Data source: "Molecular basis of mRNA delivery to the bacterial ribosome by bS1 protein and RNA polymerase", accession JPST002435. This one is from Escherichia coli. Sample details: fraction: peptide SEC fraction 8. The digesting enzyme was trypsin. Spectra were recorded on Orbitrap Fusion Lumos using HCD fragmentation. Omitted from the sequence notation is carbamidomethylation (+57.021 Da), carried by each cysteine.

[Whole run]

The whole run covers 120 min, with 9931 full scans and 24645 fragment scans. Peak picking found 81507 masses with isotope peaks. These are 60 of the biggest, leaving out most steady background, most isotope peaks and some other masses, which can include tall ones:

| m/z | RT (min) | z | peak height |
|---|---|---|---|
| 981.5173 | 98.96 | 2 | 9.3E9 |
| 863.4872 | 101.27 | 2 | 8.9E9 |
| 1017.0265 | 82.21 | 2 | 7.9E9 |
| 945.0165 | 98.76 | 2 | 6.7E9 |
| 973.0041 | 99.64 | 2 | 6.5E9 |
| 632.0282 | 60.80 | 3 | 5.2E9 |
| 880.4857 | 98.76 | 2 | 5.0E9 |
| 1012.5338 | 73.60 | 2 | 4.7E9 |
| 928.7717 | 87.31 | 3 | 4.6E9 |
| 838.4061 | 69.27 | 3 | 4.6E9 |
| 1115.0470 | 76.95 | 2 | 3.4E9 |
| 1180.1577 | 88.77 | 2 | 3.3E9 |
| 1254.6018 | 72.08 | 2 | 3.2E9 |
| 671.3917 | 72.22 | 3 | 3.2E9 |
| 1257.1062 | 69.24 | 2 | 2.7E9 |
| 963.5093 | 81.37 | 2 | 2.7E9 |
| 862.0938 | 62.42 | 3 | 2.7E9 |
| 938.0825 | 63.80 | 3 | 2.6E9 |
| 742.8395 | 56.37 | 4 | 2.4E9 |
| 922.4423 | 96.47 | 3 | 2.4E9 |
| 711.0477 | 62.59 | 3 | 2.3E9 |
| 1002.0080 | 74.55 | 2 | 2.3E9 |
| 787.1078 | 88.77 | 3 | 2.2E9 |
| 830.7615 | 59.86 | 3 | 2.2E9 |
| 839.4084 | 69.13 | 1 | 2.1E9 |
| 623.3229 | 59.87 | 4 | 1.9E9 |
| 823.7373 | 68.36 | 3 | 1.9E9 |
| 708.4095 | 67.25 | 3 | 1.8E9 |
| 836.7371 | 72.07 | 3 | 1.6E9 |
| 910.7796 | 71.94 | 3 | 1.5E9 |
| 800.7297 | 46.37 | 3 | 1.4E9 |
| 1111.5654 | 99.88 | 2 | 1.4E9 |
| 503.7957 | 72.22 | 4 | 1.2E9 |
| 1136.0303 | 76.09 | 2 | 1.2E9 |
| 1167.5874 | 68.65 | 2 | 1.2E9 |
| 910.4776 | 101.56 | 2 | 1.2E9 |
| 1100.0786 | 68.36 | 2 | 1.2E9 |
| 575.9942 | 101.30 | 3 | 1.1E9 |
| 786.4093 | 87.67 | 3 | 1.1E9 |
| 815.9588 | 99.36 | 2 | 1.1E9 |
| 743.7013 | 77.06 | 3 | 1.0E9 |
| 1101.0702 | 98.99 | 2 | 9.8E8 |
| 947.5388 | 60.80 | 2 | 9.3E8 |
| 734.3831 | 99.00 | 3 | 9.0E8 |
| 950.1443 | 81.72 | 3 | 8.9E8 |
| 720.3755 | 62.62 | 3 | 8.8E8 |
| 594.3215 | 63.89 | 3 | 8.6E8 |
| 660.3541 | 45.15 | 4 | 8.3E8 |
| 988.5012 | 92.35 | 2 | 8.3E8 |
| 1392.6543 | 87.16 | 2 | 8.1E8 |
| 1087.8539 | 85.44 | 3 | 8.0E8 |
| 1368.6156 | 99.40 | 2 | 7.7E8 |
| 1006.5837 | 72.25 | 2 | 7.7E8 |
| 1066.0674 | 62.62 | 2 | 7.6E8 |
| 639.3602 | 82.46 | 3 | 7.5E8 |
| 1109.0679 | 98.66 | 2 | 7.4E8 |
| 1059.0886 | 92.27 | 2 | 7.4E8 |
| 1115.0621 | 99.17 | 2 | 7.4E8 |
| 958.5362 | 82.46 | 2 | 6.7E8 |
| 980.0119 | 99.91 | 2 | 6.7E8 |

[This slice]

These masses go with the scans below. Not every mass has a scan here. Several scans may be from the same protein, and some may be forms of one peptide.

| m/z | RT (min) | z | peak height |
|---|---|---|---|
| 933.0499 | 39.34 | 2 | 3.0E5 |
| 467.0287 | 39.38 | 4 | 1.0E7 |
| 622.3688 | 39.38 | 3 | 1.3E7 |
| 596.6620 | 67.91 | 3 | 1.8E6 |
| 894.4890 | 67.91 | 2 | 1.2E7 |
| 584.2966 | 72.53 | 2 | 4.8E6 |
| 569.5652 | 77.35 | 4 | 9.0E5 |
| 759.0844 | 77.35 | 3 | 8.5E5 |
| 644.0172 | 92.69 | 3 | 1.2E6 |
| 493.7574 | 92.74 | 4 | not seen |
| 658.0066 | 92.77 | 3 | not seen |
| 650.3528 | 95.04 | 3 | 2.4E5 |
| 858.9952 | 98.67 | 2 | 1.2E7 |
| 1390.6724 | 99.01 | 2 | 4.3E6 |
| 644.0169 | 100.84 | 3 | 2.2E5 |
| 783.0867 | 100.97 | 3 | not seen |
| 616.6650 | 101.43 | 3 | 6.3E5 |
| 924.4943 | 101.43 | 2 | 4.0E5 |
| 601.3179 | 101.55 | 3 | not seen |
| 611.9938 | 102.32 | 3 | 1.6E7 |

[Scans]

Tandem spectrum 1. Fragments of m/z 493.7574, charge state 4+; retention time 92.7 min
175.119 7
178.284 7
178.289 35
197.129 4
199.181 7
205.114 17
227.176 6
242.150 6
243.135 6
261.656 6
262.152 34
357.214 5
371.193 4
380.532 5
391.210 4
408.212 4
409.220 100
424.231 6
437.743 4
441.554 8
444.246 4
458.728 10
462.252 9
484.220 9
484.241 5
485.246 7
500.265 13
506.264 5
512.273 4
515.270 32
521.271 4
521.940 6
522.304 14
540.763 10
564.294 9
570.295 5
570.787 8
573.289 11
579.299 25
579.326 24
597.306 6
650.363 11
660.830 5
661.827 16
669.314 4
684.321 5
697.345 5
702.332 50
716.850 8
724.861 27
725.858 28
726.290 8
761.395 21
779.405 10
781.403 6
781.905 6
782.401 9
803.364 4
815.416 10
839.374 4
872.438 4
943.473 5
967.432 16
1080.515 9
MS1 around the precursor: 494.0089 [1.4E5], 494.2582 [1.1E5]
Proposed peptide: no peptide assigned

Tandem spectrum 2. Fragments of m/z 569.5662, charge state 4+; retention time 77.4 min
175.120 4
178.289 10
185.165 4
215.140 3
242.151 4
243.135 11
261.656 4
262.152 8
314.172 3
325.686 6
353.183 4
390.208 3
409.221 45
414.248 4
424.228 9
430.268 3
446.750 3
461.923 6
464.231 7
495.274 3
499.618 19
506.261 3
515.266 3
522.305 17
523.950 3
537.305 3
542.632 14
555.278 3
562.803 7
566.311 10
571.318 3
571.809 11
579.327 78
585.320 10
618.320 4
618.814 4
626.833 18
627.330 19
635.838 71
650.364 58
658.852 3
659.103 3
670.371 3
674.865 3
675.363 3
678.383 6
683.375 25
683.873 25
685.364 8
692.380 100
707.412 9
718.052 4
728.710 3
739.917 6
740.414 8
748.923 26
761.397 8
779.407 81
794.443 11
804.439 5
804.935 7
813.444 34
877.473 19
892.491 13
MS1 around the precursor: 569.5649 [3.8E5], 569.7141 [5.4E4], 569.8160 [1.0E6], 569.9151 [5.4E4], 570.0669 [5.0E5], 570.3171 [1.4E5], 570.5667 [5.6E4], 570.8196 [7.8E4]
Proposed peptide: QAKKDLSEELQILEAGLFSR (99%)
Protein: DNA-directed RNA polymerase subunit beta (rpoB, P0A8V4)
Annotated peaks: 175.12 = y1+ | 262.15 = y2+ | 409.22 = y3+ | 522.31 = y4+ | 261.66 = y4++ | 579.33 = y5+ | 650.36 = y6+ | 325.69 = y6++ | 779.41 = y7+ | 390.21 = y7++ | 892.49 = y8+ | 446.75 = y8++ | 571.32 = b5+ | 515.27 = b9++ | 571.81 = b10++ | 635.84 = b11++ | 424.23 = b11+++ | 692.38 = b12++ | 461.92 = b12+++ | 748.92 = b13++ | 499.62 = b13+++ | 813.44 = b14++ | 542.63 = b14+++ | 566.31 = b15+++ | 877.47 = b16++ | 585.32 = b16+++ | 761.40 = y7-H2O+ | 506.26 = b9-H2O++ | 562.80 = b10-H2O++ | 626.83 = b11-H2O++ | 627.33 = b11-NH3++ | 683.38 = b12-H2O++ | 683.87 = b12-NH3++ | 739.92 = b13-H2O++ | 740.41 = b13-NH3++ | 804.44 = b14-H2O++ | 804.94 = b14-NH3++ | 215.14 = int(EL-CO) | 242.15 = int(LQ) | 243.14 = int(EL) | 314.17 = int(LEA)

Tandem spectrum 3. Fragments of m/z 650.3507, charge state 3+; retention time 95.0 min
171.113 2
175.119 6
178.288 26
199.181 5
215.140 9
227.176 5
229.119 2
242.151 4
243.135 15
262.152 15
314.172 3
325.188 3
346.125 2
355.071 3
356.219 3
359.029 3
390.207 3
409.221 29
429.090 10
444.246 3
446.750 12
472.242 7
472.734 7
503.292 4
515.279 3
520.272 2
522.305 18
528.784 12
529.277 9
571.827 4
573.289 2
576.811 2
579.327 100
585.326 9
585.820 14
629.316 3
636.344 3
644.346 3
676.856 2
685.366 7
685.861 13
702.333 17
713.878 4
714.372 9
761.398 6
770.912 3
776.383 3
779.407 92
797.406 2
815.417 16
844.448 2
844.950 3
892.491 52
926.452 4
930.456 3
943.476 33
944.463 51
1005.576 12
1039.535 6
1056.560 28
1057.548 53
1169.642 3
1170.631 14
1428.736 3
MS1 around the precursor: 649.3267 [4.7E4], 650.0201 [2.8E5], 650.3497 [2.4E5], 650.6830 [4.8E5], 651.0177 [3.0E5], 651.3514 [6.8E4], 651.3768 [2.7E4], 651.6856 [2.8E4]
Proposed peptide: KDLSEELQILEAGLFSR picked at isotope +1 (45%); KDLSEELQ(deam)ILEAGLFSR (45%)
A deamidated peptide is hard to tell from a heavier isotope of the unmodified one.
Protein: DNA-directed RNA polymerase subunit beta (rpoB, P0A8V4)
Annotated peaks (top candidate): 175.12 = y1+ | 262.15 = y2+ | 409.22 = y3+ | 522.31 = y4+ | 579.33 = y5+ | 779.41 = y7+ | 390.21 = y7++ | 892.49 = y8+ | 446.75 = y8++ | 1005.58 = y9+ | 503.29 = y9++ | 444.25 = b4+ | 573.29 = b5+ | 702.33 = b6+ | 815.42 = b7+ | 943.48 = b8+ | 472.24 = b8++ | 1056.56 = b9+ | 528.78 = b9++ | 1169.64 = b10+ | 585.33 = b10++ | 685.37 = b12++ | 713.88 = b13++ | 761.40 = y7-H2O+ | 844.45 = y15-NH3++ | 797.41 = b7-H2O+ | 926.45 = b8-NH3+ | 1039.54 = b9-NH3+ | 520.27 = b9-NH3++ | 576.81 = b10-NH3++ | 676.86 = b12-NH3++ | 644.35 = prec-NH3+++ | 171.11 = int(GL) | 199.18 = int(IL-CO) | 215.14 = int(EL-CO) | 227.18 = int(IL) | 229.12 = int(DL) | 242.15 = int(LQ) | 243.14 = int(EL) | 314.17 = int(LEA) | 346.13 = int(SEE) | 356.22 = int(ILE) | 844.95 = y15-NH3++ 13C

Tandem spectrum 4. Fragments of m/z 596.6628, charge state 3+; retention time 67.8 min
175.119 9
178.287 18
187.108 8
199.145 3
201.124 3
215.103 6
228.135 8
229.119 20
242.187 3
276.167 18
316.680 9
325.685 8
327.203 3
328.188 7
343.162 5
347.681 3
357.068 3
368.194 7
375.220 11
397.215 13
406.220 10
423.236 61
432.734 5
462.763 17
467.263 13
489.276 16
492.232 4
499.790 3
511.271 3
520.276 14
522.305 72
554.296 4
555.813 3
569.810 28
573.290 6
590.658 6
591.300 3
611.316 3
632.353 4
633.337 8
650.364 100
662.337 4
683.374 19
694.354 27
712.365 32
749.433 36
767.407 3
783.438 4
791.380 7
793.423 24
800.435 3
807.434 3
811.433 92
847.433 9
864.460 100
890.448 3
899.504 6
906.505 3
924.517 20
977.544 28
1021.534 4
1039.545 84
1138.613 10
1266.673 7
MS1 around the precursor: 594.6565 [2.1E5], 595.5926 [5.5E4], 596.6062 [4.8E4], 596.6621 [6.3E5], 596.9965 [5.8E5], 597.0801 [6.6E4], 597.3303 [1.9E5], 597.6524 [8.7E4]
Proposed peptide: VPNGVSGTVIDVQVFTR (85%); PVNGVSGTVIDVQVFTR (10%)
The order of two neighbouring residues is in doubt.
Protein: DNA-directed RNA polymerase subunit beta (rpoB, P0A8V4)
Annotated peaks (top candidate): 175.12 = y1+ | 276.17 = y2+ | 423.24 = y3+ | 522.31 = y4+ | 650.36 = y5+ | 325.69 = y5++ | 749.43 = y6+ | 375.22 = y6++ | 864.46 = y7+ | 432.73 = y7++ | 977.54 = y8+ | 489.28 = y8++ | 368.19 = b4+ | 467.26 = b5+ | 554.30 = b6+ | 611.32 = b7+ | 712.37 = b8+ | 811.43 = b9+ | 924.52 = b10+ | 1039.55 = b11+ | 1138.61 = b12+ | 1266.67 = b13+ | 632.35 = y5-H2O+ | 633.34 = y5-NH3+ | 316.68 = y5-H2O++ | 847.43 = y7-NH3+ | 694.35 = b8-H2O+ | 793.42 = b9-H2O+ | 906.51 = b10-H2O+ | 1021.53 = b11-H2O+ | 783.44 = a9+ | 590.66 = prec-H2O+++ | 187.11 = int(VS) | 201.12 = int(TV) | 215.10 = int(DV) | 228.14 = int(VQ) | 229.12 = int(ID) | 327.20 = int(VQV) | 328.19 = int(VID) | 343.16 = int(DVQ)

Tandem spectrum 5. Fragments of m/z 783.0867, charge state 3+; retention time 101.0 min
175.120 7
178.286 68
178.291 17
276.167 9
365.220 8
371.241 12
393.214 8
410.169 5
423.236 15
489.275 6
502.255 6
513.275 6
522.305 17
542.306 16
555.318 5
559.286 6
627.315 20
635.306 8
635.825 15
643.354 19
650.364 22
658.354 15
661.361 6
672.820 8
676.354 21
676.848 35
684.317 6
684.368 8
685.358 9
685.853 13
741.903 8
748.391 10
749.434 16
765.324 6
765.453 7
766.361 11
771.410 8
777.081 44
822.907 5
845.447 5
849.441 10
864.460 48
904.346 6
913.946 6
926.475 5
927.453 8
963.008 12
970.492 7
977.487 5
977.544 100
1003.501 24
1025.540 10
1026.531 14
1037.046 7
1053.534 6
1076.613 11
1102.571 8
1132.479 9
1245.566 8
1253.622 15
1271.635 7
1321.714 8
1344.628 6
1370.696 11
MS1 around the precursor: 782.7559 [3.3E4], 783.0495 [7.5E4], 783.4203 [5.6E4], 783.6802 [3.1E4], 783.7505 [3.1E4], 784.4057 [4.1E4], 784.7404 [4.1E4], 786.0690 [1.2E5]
Compared with scan 4, this peptide measures about 559.27 Da heavier. Recurring here: scan 4's y2+, y3+, y4+, y5+, y6+, y7+, y8+ and y8++. Moved by the same mass: scan 4's b4+ to 927.45 (b9+ here), b5+ to 1026.53 (b10+ here), b8+ to 1271.64 (b13+ here), b9+ to 1370.70 (b14+ here).
Proposed peptide: DSSLRVPN(deam)GVSGTVIDVQVFTR (90%)
Protein: DNA-directed RNA polymerase subunit beta (rpoB, P0A8V4)
Annotated peaks: 175.12 = y1+ | 276.17 = y2+ | 423.24 = y3+ | 522.31 = y4+ | 650.36 = y5+ | 749.43 = y6+ | 864.46 = y7+ | 977.54 = y8+ | 489.28 = y8++ | 1076.61 = y9+ | 1321.71 = y12+ | 661.36 = y12++ | 845.45 = y16++ | 559.29 = b5+ | 658.35 = b6+ | 927.45 = b9+ | 1026.53 = b10+ | 1271.64 = b13+ | 1370.70 = b14+ | 685.85 = b14++ | 849.44 = b17++ | 963.01 = b19++ | 1253.62 = b13-H2O+ | 627.32 = b13-H2O++ | 676.85 = b14-H2O++ | 777.08 = prec-H2O+++

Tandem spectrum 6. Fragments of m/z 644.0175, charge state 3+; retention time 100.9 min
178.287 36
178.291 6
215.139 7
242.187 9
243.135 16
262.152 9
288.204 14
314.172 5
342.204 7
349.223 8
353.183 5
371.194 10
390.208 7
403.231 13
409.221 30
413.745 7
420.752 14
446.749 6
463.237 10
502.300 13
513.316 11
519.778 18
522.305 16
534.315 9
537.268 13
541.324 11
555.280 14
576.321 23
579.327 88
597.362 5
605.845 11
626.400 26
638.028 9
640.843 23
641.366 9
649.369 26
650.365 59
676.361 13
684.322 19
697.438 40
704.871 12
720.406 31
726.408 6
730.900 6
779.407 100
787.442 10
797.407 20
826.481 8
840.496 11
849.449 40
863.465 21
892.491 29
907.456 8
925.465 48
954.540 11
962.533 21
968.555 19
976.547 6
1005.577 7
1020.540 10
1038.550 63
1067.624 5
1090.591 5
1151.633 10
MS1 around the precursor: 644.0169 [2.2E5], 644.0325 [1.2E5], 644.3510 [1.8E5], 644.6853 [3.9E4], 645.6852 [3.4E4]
Proposed peptide: KD(-h2o)LSEELQILEAGLFSR (30%); KDLS(-h2o)EELQILEAGLFSR (30%); KDLSE(-h2o)ELQILEAGLFSR (25%)
The site of the modification is ambiguous.
Protein: DNA-directed RNA polymerase subunit beta (rpoB, P0A8V4)
Annotated peaks (top candidate): 262.15 = y2+ | 409.22 = y3+ | 522.31 = y4+ | 579.33 = y5+ | 650.37 = y6+ | 779.41 = y7+ | 390.21 = y7++ | 892.49 = y8+ | 446.75 = y8++ | 1005.58 = y9+ | 555.28 = b5+ | 684.32 = b6+ | 797.41 = b7+ | 925.47 = b8+ | 463.24 = b8++ | 1038.55 = b9+ | 519.78 = b9++ | 1151.63 = b10+ | 576.32 = b10++ | 640.84 = b11++ | 676.36 = b12++ | 704.87 = b13++ | 537.27 = b5-H2O+ | 907.46 = b8-H2O+ | 1020.54 = b9-H2O+ | 215.14 = int(EL-CO) | 243.14 = int(EL) | 314.17 = int(LEA) | 353.18 = int(ELQ-H2O) | 371.19 = int(ELQ)

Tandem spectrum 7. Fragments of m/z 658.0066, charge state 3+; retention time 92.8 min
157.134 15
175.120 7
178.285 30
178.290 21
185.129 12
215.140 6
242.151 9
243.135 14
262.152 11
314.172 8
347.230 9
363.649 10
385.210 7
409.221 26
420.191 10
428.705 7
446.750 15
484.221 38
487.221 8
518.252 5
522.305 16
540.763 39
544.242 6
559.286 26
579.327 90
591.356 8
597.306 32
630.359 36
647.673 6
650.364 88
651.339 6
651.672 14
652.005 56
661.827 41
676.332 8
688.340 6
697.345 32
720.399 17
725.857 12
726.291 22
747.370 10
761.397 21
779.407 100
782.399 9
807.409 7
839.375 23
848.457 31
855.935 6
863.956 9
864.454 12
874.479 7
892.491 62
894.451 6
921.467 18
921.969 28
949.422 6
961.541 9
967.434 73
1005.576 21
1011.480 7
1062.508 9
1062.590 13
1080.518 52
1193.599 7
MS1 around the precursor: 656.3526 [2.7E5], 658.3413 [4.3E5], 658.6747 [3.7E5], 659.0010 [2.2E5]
Relative to scan 2, this peptide measures about 303.24 Da lighter. The peaks in common include that scan's y2+, y3+, y4+, y5+, y6+, y7+, y8+ and y8++. Moved by the same mass, divided by the ion's charge: scan 2's b9++ to 363.65 (b6++ here), b10++ to 420.19 (b7++ here), b11++ to 484.22 (b8++ here), b12++ to 540.76 (b9++ here), b13++ to 597.31 (b10++ here).
Proposed peptide: KDLSEELQILEAGLFSR with an aluminium ion in place of three protons (+23.958 Da) (unlocalised) (90%)
Protein: DNA-directed RNA polymerase subunit beta (rpoB, P0A8V4)
Annotated peaks: 175.12 = y1+ | 262.15 = y2+ | 409.22 = y3+ | 522.31 = y4+ | 579.33 = y5+ | 650.36 = y6+ | 779.41 = y7+ | 892.49 = y8+ | 446.75 = y8++ | 1005.58 = y9+ | 726.29 = b6+ | 363.65 = b6++ | 839.38 = b7+ | 420.19 = b7++ | 967.43 = b8+ | 484.22 = b8++ | 1080.52 = b9+ | 540.76 = b9++ | 1193.60 = b10+ | 597.31 = b10++ | 661.83 = b11++ | 697.35 = b12++ | 725.86 = b13++ | 782.40 = b14++ | 855.94 = b15++ | 761.40 = y7-H2O+ | 874.48 = y8-H2O+ | 949.42 = b8-H2O+ | 1062.51 = b9-H2O+ | 688.34 = b12-H2O++ | 652.01 = prec-H2O+++ | 215.14 = int(LE-CO) | 242.15 = int(LQ) | 243.14 = int(LE) | 314.17 = int(LEA)

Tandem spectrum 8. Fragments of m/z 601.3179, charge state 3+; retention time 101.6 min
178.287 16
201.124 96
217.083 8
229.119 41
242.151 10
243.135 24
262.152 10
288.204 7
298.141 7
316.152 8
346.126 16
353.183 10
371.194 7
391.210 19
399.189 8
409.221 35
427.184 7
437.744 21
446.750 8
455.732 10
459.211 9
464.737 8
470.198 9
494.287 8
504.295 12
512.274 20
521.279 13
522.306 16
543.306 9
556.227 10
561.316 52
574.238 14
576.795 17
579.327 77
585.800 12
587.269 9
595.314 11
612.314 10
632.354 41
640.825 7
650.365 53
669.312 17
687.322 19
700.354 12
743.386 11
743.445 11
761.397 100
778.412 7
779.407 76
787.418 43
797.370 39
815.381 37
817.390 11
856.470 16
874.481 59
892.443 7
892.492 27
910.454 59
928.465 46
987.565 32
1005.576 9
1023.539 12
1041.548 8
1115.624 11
Compared with scan 2, the neutral mass is about 473.30 Da lighter. The peaks in common include scan 2's y2+, y3+, y4+, y5+ and y6+.
Proposed peptide: DLSEELQILE(-h2o)AGLFSR (85%)
Protein: DNA-directed RNA polymerase subunit beta (rpoB, P0A8V4)
Annotated peaks: 262.15 = y2+ | 409.22 = y3+ | 522.31 = y4+ | 579.33 = y5+ | 650.37 = y6+ | 761.40 = y7+ | 874.48 = y8+ | 437.74 = y8++ | 987.57 = y9+ | 494.29 = y9++ | 1115.62 = y10+ | 787.42 = y14++ | 229.12 = b2+ | 316.15 = b3+ | 574.24 = b5+ | 687.32 = b6+ | 815.38 = b7+ | 928.47 = b8+ | 1041.55 = b9+ | 391.21 = y3-H2O+ | 504.30 = y4-H2O+ | 561.32 = y5-H2O+ | 632.35 = y6-H2O+ | 743.39 = y7-H2O+ | 856.47 = y8-H2O+ | 778.41 = y14-H2O++ | 298.14 = b3-H2O+ | 427.18 = b4-H2O+ | 556.23 = b5-H2O+ | 669.31 = b6-H2O+ | 797.37 = b7-H2O+ | 910.45 = b8-H2O+ | 1023.54 = b9-H2O+ | 201.12 = a2+ | 595.31 = prec-H2O+++ | 217.08 = int(SE) | 242.15 = int(LQ) | 243.14 = int(EL) | 346.13 = int(SEE) | 353.18 = int(LE(-h2o)AG) | 371.19 = int(ELQ) | 459.21 = int(LSEE)

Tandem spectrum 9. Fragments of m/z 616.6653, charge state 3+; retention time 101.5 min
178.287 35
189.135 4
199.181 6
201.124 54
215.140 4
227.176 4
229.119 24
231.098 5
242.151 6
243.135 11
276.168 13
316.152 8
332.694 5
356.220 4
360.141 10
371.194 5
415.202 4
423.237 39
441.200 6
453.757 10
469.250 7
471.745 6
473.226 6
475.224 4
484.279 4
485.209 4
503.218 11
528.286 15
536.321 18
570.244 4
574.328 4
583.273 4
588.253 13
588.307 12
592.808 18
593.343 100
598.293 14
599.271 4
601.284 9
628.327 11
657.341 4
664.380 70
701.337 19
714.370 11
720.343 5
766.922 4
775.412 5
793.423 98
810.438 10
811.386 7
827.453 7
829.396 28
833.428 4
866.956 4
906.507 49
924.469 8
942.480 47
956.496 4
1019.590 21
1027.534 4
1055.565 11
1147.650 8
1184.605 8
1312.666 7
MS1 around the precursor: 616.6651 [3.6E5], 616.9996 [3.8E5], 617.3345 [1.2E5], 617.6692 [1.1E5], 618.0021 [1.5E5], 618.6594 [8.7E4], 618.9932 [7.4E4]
Relative to scan 8, the neutral mass is about 46.04 Da heavier. Recurring here: scan 8's b2+ and b3+. Shifted by that mass, divided by the ion's charge: that scan's y14++ to 810.44.
Proposed peptide: DLSE(me)ELQILEAGLFSR(me) (85%)
Protein: DNA-directed RNA polymerase subunit beta (rpoB, P0A8V4)
Annotated peaks: 189.14 = y1+ | 276.17 = y2+ | 423.24 = y3+ | 536.32 = y4+ | 593.34 = y5+ | 664.38 = y6+ | 332.69 = y6++ | 793.42 = y7+ | 906.51 = y8+ | 453.76 = y8++ | 1019.59 = y9+ | 1147.65 = y10+ | 574.33 = y10++ | 766.92 = y13++ | 810.44 = y14++ | 229.12 = b2+ | 316.15 = b3+ | 588.25 = b5+ | 701.34 = b6+ | 829.40 = b7+ | 942.48 = b8+ | 1055.57 = b9+ | 1184.61 = b10+ | 1312.67 = b12+ | 775.41 = y7-H2O+ | 441.20 = b4-H2O+ | 570.24 = b5-H2O+ | 811.39 = b7-H2O+ | 924.47 = b8-H2O+ | 201.12 = a2+ | 199.18 = int(IL-CO) | 215.14 = int(EL-CO) | 227.18 = int(IL) | 231.10 = int(SE(me)) | 242.15 = int(LQ) | 243.14 = int(EL) | 356.22 = int(ILE) | 360.14 = int(SE(me)E) | 371.19 = int(ELQ) | 473.23 = int(LSE(me)E) | 484.28 = int(ELQI)

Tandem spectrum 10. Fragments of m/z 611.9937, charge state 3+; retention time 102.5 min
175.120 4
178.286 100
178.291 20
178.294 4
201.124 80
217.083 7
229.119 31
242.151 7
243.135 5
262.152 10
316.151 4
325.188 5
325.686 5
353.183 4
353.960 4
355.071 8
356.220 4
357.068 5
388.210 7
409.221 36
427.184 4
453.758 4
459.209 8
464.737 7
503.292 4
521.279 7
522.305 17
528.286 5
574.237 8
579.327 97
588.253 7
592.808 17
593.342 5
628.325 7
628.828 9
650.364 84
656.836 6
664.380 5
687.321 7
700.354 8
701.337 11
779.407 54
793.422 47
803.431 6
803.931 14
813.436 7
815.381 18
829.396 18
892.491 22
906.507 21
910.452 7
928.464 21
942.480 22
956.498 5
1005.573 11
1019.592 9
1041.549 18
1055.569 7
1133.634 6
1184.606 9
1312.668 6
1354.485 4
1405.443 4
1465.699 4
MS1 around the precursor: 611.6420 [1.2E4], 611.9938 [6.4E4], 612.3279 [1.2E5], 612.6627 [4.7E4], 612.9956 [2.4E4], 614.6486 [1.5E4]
Proposed peptide: no reliable match

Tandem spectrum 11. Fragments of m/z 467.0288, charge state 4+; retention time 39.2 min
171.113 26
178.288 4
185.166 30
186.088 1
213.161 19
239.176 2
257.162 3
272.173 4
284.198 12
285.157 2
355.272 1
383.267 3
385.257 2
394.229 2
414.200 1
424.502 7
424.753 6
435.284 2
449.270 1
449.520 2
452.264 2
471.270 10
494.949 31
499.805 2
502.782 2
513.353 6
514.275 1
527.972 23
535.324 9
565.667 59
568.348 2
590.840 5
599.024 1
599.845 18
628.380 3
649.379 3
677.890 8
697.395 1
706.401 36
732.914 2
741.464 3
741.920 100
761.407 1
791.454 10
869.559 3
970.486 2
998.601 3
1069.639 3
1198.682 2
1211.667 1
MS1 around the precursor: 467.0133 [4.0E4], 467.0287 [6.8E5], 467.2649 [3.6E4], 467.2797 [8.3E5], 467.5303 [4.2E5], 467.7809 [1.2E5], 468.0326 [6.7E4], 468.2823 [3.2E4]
Proposed peptide: AVLVAGGVEAEKLDKLPR (99%)
Protein: DNA-directed RNA polymerase subunit beta (rpoB, P0A8V4)
Annotated peaks: 272.17 = y2+ | 385.26 = y3+ | 513.35 = y4+ | 628.38 = y5+ | 741.46 = y6+ | 869.56 = y7+ | 435.28 = y7++ | 998.60 = y8+ | 499.81 = y8++ | 1069.64 = y9+ | 535.32 = y9++ | 1198.68 = y10+ | 599.85 = y10++ | 649.38 = y11++ | 677.89 = y12++ | 452.26 = y12+++ | 706.40 = y13++ | 471.27 = y13+++ | 741.92 = y14++ | 494.95 = y14+++ | 791.45 = y15++ | 527.97 = y15+++ | 565.67 = y16+++ | 424.50 = y16++++ | 449.27 = y17++++ | 171.11 = b2+ | 284.20 = b3+ | 383.27 = b4+ | 568.35 = b7+ | 590.84 = y10-H2O++ | 697.40 = y13-H2O++ | 732.91 = y14-H2O++ | 355.27 = a4+ | 185.17 = int(VL-CO) | 186.09 = int(AGG) | 213.16 = int(VL) | 285.16 = int(VAGG) | 424.75 = y16++++ 13C | 449.52 = y17++++ 13C

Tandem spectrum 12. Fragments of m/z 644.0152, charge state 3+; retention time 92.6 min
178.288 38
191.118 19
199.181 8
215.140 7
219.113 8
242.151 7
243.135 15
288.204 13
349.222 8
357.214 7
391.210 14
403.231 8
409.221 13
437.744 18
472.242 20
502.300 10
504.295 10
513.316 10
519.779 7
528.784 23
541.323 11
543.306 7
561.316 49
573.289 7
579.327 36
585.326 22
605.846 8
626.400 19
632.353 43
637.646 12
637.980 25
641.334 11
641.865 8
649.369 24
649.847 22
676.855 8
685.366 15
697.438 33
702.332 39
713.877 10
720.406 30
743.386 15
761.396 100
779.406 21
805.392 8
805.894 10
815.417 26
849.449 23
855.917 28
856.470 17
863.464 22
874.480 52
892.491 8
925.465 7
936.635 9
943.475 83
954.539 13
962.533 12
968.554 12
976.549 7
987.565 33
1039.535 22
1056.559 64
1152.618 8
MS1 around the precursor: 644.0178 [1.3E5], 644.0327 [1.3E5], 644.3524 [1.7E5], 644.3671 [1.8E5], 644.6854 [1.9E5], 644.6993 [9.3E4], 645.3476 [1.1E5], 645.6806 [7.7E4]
Compared with scan 8, the neutral mass is about 128.09 Da heavier. Shared peaks include scan 8's y7+, y8+, y8++ and y9+. Moved by the same mass: scan 8's b2+ to 357.21 (b3+ here), b5+ to 702.33 (b6+ here), b6+ to 815.42 (b7+ here), b7+ to 943.48 (b8+ here), b8+ to 1056.56 (b9+ here).
Proposed peptide: KDLSEELQILEAGLFS(-h2o)R (80%)
Protein: DNA-directed RNA polymerase subunit beta (rpoB, P0A8V4), if the peptide is right
Annotated peaks: 391.21 = y3+ | 504.30 = y4+ | 561.32 = y5+ | 632.35 = y6+ | 761.40 = y7+ | 874.48 = y8+ | 437.74 = y8++ | 987.57 = y9+ | 357.21 = b3+ | 573.29 = b5+ | 702.33 = b6+ | 815.42 = b7+ | 943.48 = b8+ | 472.24 = b8++ | 1056.56 = b9+ | 528.78 = b9++ | 585.33 = b10++ | 649.85 = b11++ | 685.37 = b12++ | 713.88 = b13++ | 543.31 = y5-H2O+ | 743.39 = y7-H2O+ | 856.47 = y8-H2O+ | 925.47 = b8-H2O+ | 1039.54 = b9-NH3+ | 519.78 = b9-H2O++ | 1152.62 = b10-NH3+ | 641.33 = b11-NH3++ | 676.86 = b12-NH3++ | 215.14 = int(EL-CO) | 242.15 = int(LQ) | 243.14 = int(EL)

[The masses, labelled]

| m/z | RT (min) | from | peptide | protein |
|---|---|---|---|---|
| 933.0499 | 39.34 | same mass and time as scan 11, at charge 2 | AVLVAGGVEAEKLDKLPR | rpoB |
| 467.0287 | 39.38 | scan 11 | AVLVAGGVEAEKLDKLPR | rpoB |
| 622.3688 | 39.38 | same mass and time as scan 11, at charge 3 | AVLVAGGVEAEKLDKLPR | rpoB |
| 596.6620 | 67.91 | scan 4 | VPNGVSGTVIDVQVFTR | rpoB |
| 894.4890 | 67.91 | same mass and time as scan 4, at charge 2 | VPNGVSGTVIDVQVFTR | rpoB |
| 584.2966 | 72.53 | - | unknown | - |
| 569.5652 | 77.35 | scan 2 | QAKKDLSEELQILEAGLFSR | rpoB |
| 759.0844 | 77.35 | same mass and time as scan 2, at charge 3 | QAKKDLSEELQILEAGLFSR | rpoB |
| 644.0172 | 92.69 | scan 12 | KDLSEELQILEAGLFS(-h2o)R (uncertain) | rpoB, if the peptide is right |
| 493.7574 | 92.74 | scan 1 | unknown | - |
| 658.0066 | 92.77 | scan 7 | KDLSEELQILEAGLFSR, carrying an aluminium ion in place of three protons (+23.958 Da) at an undetermined site | rpoB |
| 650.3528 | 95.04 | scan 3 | KDLSEELQILEAGLFSR picked at isotope +1 (uncertain) | rpoB |
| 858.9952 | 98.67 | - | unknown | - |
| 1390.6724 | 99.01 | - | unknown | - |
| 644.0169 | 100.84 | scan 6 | KD(-h2o)LSEELQILEAGLFSR (site uncertain) | rpoB |
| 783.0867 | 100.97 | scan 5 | DSSLRVPN(deam)GVSGTVIDVQVFTR | rpoB |
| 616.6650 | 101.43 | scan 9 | DLSE(me)ELQILEAGLFSR(me) | rpoB |
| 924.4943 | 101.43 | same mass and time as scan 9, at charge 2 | DLSE(me)ELQILEAGLFSR(me) | rpoB |
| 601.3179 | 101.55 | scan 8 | DLSEELQILE(-h2o)AGLFSR | rpoB |
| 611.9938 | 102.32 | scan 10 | unknown | - |

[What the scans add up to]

- Scans 2, 3, 4, 5, 6, 7, 8, 9 and 11: 6 peptides of DNA-directed RNA polymerase subunit beta (rpoB, P0A8V4). These scans cover residues 915-936, 955-974 and 977-994 of its 1342 residues. Scan 12 may belong here too.